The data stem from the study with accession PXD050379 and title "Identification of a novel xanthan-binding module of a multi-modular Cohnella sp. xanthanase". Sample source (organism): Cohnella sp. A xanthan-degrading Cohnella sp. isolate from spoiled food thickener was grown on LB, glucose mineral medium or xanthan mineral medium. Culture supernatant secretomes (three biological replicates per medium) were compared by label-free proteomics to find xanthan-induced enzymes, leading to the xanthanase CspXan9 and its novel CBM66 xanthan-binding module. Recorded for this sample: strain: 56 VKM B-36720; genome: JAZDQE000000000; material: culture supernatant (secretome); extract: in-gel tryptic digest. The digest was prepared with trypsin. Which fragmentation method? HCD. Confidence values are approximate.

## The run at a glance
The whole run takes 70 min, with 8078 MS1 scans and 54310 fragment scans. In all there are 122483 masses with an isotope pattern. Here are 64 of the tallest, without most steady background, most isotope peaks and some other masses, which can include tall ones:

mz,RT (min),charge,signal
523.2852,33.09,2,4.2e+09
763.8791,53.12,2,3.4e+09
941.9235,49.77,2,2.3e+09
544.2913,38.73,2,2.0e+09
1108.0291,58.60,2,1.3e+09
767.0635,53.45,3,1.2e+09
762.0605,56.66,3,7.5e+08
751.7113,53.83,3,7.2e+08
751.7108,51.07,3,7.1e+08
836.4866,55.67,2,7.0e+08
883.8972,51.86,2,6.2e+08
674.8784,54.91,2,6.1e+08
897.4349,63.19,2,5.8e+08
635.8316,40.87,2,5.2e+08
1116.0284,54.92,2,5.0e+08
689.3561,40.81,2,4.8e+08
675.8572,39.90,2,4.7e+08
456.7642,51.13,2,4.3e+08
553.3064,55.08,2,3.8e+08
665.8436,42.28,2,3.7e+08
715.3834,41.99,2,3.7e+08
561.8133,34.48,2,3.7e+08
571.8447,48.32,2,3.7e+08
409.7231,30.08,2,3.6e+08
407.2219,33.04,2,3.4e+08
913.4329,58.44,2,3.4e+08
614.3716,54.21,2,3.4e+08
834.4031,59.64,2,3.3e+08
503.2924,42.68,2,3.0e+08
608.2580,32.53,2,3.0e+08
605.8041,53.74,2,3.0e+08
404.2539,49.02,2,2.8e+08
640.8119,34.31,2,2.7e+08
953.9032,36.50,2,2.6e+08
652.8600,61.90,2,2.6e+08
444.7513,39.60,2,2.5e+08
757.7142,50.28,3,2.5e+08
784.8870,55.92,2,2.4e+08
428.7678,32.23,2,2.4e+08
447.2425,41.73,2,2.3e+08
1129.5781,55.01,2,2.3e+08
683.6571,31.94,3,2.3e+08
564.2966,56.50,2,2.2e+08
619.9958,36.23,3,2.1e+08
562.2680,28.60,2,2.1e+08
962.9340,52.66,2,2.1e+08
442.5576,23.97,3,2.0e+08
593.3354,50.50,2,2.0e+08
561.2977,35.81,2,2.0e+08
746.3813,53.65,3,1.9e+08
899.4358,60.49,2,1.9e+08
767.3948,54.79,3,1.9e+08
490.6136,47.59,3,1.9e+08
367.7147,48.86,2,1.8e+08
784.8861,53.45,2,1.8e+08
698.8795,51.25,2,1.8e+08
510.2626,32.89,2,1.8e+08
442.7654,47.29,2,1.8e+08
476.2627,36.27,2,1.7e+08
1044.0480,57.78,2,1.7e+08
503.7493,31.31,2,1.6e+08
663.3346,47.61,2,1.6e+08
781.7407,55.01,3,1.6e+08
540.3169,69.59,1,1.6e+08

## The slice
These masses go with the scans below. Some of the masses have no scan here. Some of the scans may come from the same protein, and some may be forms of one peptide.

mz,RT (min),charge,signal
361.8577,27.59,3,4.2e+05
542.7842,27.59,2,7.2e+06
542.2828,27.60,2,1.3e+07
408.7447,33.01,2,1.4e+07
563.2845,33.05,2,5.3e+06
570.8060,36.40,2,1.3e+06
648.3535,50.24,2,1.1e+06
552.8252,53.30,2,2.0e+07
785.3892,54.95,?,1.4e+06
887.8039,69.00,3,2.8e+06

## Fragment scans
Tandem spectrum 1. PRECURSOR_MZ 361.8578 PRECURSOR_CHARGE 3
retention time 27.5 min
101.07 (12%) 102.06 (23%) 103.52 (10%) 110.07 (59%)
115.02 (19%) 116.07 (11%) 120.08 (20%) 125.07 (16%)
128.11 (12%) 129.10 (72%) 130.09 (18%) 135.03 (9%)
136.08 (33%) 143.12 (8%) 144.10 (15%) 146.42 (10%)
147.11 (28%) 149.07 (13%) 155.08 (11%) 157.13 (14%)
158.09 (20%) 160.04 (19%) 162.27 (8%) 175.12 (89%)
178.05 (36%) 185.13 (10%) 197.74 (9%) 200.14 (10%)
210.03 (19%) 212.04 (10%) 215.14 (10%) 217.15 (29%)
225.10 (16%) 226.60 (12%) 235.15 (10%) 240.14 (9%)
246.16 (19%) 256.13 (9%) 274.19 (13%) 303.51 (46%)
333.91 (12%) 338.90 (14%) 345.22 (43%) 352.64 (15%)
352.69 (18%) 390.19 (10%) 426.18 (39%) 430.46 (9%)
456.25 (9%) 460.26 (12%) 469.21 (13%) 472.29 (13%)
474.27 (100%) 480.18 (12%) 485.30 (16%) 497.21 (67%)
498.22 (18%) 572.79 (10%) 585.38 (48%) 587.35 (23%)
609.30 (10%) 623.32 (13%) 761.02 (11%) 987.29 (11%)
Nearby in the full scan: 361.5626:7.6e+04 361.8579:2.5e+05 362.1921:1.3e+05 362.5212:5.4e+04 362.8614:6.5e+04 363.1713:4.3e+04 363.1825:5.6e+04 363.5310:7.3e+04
Best candidate: HSSNALEVAR
Reliability: confident
Source protein: Homocysteine synthase (KB449_21880, A0ABT6TLA0, Cohnella hashimotonis)
Assignments:
imm E: 102.06
imm H: 110.07
y1-NH3: 158.09
y1: 175.12
b2: 225.10
y2: 246.16
y3: 345.22
b4: 426.18
y4-H2O: 456.25
a5: 469.21
y4: 474.27
b5-NH3: 480.18
b5: 497.21
y5: 587.35

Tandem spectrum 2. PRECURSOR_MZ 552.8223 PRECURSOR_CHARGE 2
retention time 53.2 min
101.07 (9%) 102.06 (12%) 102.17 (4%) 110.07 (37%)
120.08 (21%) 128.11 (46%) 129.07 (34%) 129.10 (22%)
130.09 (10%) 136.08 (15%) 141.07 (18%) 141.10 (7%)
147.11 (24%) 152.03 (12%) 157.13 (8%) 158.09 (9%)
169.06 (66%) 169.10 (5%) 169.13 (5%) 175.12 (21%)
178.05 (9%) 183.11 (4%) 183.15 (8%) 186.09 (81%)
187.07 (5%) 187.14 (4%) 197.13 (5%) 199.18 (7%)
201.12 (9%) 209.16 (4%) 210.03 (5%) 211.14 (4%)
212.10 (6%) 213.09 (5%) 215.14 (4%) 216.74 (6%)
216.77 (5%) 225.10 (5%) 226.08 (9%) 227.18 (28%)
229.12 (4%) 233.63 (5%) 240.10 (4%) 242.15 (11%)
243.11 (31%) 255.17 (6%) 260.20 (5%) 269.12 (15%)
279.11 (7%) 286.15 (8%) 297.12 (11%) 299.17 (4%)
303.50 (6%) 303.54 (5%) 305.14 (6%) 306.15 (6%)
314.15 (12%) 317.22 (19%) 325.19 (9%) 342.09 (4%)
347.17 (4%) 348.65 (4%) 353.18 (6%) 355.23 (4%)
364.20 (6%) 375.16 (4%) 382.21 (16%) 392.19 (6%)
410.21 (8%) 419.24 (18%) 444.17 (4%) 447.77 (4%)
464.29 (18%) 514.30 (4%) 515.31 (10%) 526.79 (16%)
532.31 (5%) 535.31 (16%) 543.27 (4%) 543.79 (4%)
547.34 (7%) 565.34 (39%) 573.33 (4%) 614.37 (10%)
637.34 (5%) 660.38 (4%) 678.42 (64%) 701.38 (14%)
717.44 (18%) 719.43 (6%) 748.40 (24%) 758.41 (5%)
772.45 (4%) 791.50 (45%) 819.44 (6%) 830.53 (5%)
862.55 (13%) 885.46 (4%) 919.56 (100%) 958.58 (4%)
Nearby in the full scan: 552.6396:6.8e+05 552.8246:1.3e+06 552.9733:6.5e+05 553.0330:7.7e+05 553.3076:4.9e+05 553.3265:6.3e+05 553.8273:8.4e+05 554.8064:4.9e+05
Best candidate: GQGAILTFGIK
Reliability: fairly confident
Source protein: Homocysteine synthase (KB449_21880, A0ABT6TLA0, Cohnella hashimotonis)
Assignments:
imm Q: 101.07
imm F: 120.08
GA internal: 129.07
y1-H2O: 129.10
y1-NH3: 130.09
y1: 147.11
a2: 158.09
b2-NH3: 169.06
b2: 186.09
LT-CO internal: 187.14
LT-H2O internal: 197.13
IL-CO internal: 199.18
LT internal: 215.14
b3-H2O: 225.10
b3-NH3: 226.08
IL internal: 227.18
GAI internal: 242.15
b3: 243.11
y2: 260.20
a4: 286.15
b4-NH3: 297.12
TFG internal: 306.15
b4: 314.15
y3: 317.22
GAIL internal: 355.23
y4: 464.29
y10-H2O^2: 515.31
y5: 565.34
y6: 678.42
y7: 791.50
y8: 862.55
y9: 919.56

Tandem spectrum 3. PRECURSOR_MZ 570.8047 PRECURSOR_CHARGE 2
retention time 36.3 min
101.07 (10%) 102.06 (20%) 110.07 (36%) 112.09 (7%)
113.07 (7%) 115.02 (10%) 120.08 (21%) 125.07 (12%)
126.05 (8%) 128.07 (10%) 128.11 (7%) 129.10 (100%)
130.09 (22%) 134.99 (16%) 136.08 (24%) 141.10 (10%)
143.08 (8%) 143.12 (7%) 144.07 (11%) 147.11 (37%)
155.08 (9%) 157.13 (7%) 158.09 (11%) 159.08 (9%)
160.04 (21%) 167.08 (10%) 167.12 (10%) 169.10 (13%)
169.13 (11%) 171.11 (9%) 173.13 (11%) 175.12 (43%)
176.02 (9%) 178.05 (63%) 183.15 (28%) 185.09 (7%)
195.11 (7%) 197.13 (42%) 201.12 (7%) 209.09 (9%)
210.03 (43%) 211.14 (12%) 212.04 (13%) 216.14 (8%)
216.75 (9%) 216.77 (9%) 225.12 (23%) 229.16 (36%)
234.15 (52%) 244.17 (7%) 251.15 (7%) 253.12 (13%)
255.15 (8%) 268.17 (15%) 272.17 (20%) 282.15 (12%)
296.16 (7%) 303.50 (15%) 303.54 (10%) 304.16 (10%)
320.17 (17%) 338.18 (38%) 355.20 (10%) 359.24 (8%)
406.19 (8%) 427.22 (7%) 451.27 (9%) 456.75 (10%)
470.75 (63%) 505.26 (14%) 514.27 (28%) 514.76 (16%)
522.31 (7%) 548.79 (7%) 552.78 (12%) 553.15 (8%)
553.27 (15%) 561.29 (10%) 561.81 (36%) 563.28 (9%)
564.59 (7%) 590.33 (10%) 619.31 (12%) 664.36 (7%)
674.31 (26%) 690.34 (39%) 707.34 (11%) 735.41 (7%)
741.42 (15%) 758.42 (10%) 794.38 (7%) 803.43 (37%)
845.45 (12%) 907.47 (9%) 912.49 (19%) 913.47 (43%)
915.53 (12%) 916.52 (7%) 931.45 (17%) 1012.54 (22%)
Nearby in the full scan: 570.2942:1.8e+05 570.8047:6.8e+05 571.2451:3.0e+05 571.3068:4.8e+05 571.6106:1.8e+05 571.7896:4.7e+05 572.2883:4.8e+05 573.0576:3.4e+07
Best candidate: LSHLANVGDSK
Reliability: confident
Source protein: Homocysteine synthase (KB449_21880, A0ABT6TLA0, Cohnella hashimotonis)
Assignments:
imm H: 110.07
y1-H2O: 129.10
y1-NH3: 130.09
y1: 147.11
a2: 173.13
b2: 201.12
y2-H2O: 216.14
y2: 234.15
b3-H2O: 320.17
b3: 338.18
y4: 406.19
b4: 451.27
y9^2: 470.75
y5: 505.26
y10^2: 514.27
b5: 522.31
prec-H2O^2: 561.81
y6: 619.31
y7: 690.34
b7: 735.41
y8: 803.43
b9: 907.47

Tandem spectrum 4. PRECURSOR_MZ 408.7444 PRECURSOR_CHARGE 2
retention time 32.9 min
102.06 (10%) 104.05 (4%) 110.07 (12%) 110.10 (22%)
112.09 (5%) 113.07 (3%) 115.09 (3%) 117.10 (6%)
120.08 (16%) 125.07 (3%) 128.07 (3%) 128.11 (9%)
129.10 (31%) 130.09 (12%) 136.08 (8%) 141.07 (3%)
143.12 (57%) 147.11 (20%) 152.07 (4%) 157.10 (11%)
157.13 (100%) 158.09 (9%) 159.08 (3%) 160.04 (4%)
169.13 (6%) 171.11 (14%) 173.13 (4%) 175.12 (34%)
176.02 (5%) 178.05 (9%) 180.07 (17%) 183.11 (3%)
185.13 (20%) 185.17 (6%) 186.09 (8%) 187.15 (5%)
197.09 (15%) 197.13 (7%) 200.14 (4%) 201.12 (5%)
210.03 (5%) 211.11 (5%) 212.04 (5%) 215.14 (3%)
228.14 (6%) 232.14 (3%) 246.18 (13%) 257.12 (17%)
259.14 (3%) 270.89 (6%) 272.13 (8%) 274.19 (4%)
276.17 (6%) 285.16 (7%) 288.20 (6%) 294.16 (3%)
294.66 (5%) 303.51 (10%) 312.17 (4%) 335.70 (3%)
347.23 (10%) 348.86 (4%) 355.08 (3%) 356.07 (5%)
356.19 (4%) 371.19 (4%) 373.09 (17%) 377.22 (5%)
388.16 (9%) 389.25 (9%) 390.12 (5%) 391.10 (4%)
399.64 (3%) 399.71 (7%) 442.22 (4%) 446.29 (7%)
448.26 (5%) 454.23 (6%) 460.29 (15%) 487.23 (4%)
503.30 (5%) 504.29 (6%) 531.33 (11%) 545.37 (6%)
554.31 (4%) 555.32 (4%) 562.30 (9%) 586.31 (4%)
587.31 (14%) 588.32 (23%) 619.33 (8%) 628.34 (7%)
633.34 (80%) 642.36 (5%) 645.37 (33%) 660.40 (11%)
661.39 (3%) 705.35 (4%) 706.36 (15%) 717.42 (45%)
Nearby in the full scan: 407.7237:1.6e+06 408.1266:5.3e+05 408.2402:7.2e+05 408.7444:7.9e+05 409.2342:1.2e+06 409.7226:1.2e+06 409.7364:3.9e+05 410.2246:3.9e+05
Best candidate: GINAAITR with an M+1 precursor
Reliability: fairly confident
Assignments:
imm R-NH3: 112.09
a2: 143.12
y1-NH3: 158.09
b2: 171.11
y1: 175.12
y2-NH3: 259.14
y2: 276.17
b3: 285.16
b4: 356.19
y3: 389.25
y4: 460.29
y5: 531.33
y6-NH3: 628.34
y6: 645.37

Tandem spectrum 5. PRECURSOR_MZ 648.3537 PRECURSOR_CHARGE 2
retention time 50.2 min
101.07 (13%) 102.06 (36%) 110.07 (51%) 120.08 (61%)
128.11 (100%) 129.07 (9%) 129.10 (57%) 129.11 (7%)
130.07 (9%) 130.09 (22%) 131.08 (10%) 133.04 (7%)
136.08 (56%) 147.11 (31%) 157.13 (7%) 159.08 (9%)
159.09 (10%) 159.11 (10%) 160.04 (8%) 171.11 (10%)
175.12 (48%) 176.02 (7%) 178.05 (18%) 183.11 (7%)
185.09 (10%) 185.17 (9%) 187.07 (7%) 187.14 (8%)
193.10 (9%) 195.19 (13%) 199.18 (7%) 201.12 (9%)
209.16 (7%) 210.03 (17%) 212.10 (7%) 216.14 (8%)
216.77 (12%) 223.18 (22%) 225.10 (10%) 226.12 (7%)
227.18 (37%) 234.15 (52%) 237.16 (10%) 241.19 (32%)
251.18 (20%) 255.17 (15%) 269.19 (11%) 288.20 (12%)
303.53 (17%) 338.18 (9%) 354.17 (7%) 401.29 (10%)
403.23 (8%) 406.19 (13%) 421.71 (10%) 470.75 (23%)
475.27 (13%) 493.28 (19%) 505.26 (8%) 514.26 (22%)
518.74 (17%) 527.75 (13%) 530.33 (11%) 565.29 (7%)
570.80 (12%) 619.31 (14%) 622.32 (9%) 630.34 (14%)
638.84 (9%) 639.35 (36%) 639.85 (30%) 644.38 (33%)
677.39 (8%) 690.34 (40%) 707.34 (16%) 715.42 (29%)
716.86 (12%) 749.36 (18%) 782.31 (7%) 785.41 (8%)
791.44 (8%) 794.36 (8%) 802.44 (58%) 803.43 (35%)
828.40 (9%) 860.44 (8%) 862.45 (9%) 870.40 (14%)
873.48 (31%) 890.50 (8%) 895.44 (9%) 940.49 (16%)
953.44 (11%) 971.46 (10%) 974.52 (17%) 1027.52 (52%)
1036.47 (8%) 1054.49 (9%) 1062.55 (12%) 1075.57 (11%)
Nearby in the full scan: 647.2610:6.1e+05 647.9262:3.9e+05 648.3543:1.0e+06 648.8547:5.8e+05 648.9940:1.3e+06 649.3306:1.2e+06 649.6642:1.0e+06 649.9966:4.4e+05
Against scan 3, this peptide measures about 155.10 Da heavier. Shared peaks include that scan's y2, y4, y5, y6, y7, y8, y9^2 and y10^2. Shifted by that mass: scan 3's b3 to 493.28 (b4 here), b5 to 677.39 (b6 here), b9 to 1062.55 (b10 here).
Best candidate: (+42.01)-LLSHLANVGDSK
Reliability: leaning
Source protein: Homocysteine synthase (KB449_21880, A0ABT6TLA0, Cohnella hashimotonis), if the peptide is right
Assignments:
imm H: 110.07
a1: 128.11
y1-H2O: 129.10
a1+i: 129.11
y1-NH3: 130.09
y1: 147.11
LS-H2O internal: 183.11
LS internal: 201.12
y2-H2O: 216.14
SH internal: 225.10
y2: 234.15
a2: 241.19
b2-H2O: 251.18
b2: 269.19
LSH internal: 338.18
y4: 406.19
y9^2: 470.75
b4-H2O: 475.27
b4: 493.28
y5: 505.26
y10^2: 514.26
y11^2: 570.80
y6: 619.31
prec-H2O^2: 639.35
prec-NH3^2: 639.85
b6: 677.39
y7: 690.34
y8-H2O: 785.41
b7: 791.44
y8: 803.43
b8-NH3: 873.48
y9: 940.49
y10: 1027.52
b10: 1062.55

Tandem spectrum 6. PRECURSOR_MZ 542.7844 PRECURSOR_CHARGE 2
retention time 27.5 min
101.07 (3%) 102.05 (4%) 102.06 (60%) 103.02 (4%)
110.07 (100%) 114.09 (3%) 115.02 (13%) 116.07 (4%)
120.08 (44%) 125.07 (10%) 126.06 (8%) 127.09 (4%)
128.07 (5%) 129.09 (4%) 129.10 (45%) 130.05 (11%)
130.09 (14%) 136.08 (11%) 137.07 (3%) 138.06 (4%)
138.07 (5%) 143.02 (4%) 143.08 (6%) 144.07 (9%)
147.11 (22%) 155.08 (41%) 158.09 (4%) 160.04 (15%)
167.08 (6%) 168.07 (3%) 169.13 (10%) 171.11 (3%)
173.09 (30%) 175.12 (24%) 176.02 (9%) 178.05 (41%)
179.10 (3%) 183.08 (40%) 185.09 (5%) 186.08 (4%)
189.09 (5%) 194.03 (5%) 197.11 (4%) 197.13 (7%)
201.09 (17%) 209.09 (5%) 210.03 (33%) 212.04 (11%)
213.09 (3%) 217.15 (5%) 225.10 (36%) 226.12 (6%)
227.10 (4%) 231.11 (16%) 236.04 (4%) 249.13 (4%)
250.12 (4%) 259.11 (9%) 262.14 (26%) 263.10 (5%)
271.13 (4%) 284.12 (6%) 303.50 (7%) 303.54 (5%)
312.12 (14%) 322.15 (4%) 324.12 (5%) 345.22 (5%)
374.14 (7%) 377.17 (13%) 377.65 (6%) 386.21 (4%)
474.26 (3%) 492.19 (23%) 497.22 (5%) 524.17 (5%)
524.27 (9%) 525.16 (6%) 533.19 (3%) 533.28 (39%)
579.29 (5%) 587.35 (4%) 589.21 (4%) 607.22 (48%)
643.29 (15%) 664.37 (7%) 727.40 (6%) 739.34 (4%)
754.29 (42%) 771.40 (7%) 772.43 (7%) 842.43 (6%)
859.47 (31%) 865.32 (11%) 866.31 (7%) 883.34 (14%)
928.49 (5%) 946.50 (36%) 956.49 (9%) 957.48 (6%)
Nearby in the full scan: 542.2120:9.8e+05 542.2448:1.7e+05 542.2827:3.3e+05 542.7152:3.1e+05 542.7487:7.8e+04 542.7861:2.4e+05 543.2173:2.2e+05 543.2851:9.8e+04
Best candidate: HSSNALEVAR with an M+1 precursor
Reliability: confident
Source protein: Homocysteine synthase (KB449_21880, A0ABT6TLA0, Cohnella hashimotonis)
Assignments:
imm E: 102.06
imm H: 110.07
y1-NH3: 158.09
y1: 175.12
b2: 225.10
y3: 345.22
SNAL internal: 386.21
y4: 474.26
b5: 497.22
prec-H2O^2: 533.28
y5: 587.35
b7: 739.34
y7: 772.43
y8-NH3: 842.43
y8: 859.47
y9-H2O: 928.49
y9: 946.50

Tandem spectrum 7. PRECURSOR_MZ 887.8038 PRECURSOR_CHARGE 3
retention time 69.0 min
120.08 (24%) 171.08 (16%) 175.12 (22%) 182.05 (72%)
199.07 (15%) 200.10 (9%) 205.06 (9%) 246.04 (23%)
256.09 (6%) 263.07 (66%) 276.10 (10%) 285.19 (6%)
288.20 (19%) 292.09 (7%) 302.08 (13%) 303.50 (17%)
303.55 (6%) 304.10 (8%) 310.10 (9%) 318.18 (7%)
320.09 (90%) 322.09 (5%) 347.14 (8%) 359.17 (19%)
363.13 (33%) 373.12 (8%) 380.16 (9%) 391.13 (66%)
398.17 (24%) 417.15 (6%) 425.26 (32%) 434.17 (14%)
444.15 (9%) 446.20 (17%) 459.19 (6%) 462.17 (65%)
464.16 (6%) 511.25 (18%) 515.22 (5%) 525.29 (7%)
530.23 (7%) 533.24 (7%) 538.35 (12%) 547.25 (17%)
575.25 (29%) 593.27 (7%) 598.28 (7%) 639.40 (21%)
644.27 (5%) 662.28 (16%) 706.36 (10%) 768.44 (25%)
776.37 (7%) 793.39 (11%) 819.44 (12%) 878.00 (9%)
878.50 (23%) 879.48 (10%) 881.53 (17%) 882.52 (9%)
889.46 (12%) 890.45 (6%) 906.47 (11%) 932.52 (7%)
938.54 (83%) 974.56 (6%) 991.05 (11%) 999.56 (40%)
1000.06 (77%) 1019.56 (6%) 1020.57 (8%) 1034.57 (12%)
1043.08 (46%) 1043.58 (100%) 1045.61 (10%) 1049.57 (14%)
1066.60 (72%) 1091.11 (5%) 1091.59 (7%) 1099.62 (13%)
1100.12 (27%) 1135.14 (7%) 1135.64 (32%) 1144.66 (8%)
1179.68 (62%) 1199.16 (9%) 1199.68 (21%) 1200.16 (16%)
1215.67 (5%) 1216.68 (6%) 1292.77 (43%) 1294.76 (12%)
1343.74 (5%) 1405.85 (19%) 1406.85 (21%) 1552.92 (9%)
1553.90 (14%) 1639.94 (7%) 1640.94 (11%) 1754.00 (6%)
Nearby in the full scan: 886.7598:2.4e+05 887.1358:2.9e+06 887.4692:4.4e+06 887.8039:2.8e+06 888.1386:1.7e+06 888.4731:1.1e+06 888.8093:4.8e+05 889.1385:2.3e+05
Best candidate: DM(+15.99)GAAISPFNSFLLLQGLETLHLR with an M+2 precursor
Reliability: confident
Source protein: Homocysteine synthase (KB449_21880, A0ABT6TLA0, Cohnella hashimotonis)
Assignments:
imm F: 120.08
y1: 175.12
b2-CH4SO: 199.07
GAA internal: 200.10
M(+15.99)G internal: 205.06
b3-CH4SO: 256.09
b2: 263.07
M(+15.99)GA internal: 276.10
y2: 288.20
a3: 292.09
b3-H2O: 302.08
b3: 320.09
M(+15.99)GAA internal: 347.14
PFN internal: 359.17
a4: 363.13
b4-H2O: 373.12
b4: 391.13
b5-CH4SO: 398.17
y3: 425.26
a5: 434.17
b5-H2O: 444.15
b5: 462.17
b6-CH4SO: 511.25
y9-NH3^2: 525.29
y4: 538.35
a6: 547.25
b6: 575.25
PFNSF internal: 593.27
b7-CH4SO: 598.28
y5: 639.40
b7-H2O: 644.27
b7: 662.28
PFNSFL internal: 706.36
y6: 768.44
y7: 881.53
y8: 938.54
y17-NH3^2: 991.05
y17^2: 999.56
y17^2+i: 1000.06
y18-NH3^2: 1034.57
y18^2: 1043.08
y18^2+i: 1043.58
y9-NH3: 1049.57
y9: 1066.60
y19-NH3^2: 1091.11
y19^2: 1099.62
y19^2+i: 1100.12
y20^2: 1135.14
y20^2+i: 1135.64
y10: 1179.68
y22^2: 1199.16
y11: 1292.77
y12: 1405.85
y12+i: 1406.85
y13: 1552.92
y14: 1639.94
y14+i: 1640.94
y15: 1754.00

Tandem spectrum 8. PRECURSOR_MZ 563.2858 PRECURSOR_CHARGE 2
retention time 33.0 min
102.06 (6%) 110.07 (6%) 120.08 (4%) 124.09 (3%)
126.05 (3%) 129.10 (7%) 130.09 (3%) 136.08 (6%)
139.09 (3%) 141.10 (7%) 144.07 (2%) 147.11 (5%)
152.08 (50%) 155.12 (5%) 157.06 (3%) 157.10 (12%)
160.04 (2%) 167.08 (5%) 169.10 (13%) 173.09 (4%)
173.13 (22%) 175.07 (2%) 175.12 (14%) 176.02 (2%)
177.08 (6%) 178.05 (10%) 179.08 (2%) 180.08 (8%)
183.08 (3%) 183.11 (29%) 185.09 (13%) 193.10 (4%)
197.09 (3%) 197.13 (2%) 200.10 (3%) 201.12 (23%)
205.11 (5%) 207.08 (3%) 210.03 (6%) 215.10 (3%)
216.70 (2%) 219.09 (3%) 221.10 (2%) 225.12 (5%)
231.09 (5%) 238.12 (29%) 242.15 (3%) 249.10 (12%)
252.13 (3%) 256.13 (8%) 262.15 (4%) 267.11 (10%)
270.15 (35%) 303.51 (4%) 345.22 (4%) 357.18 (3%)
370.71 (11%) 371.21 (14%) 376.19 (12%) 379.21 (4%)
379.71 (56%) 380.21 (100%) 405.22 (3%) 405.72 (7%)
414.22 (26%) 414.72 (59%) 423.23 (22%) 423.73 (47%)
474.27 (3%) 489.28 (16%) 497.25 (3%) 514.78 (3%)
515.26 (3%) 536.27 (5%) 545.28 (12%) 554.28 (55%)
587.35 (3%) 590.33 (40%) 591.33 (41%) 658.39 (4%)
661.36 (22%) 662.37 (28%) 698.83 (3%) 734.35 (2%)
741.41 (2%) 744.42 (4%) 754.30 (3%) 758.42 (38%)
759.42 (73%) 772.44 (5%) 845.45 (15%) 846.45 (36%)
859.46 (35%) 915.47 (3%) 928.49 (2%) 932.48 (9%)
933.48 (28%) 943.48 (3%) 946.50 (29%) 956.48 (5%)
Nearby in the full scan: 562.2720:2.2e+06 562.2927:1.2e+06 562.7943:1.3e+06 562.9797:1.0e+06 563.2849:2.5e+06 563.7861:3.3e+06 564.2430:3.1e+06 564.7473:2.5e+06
Compared with scan 1, this peptide measures about 42.01 Da heavier. The peaks in common include that scan's y1, y3, y4 and y5. Shifted by that mass: that scan's b2 to 267.11.
Best candidate: (+42.01)-HSSNALEVAR
Reliability: tentative
Source protein: Homocysteine synthase (KB449_21880, A0ABT6TLA0, Cohnella hashimotonis), if the peptide is right
Assignments:
imm E: 102.06
imm H: 110.07
a1: 152.08
y1: 175.12
b1: 180.08
b2-H2O: 249.10
b2: 267.11
y3: 345.22
y4: 474.27
prec-H2O^2: 554.28
y5: 587.35
y6: 658.39
y7: 772.44
y8: 859.46
y9-H2O: 928.49
y9: 946.50

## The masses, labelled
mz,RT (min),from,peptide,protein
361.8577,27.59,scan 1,HSSNALEVAR,Homocysteine synthase (A0ABT6TLA0)
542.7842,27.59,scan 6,HSSNALEVAR with an M+1 precursor,Homocysteine synthase (A0ABT6TLA0)
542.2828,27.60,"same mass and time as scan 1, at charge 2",HSSNALEVAR,Homocysteine synthase (A0ABT6TLA0)
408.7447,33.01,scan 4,GINAAITR with an M+1 precursor,-
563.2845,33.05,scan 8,(+42.01)-HSSNALEVAR (uncertain),"Homocysteine synthase (A0ABT6TLA0), if the peptide is right"
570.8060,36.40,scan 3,LSHLANVGDSK,Homocysteine synthase (A0ABT6TLA0)
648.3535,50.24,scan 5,(+42.01)-LLSHLANVGDSK (uncertain),"Homocysteine synthase (A0ABT6TLA0), if the peptide is right"
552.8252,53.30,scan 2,GQGAILTFGIK,Homocysteine synthase (A0ABT6TLA0)
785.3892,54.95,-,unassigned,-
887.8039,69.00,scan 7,DM(+15.99)GAAISPFNSFLLLQGLETLHLR with an M+2 precursor,Homocysteine synthase (A0ABT6TLA0)

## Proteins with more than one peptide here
- Scans 1, 2, 3, 6 and 7: 4 peptides of Homocysteine synthase (KB449_21880, A0ABT6TLA0, Cohnella hashimotonis). These scans cover residues 271-294, 298-307, 339-349 and 365-375 of its 429 residues. Scans 5 and 8 may belong here too.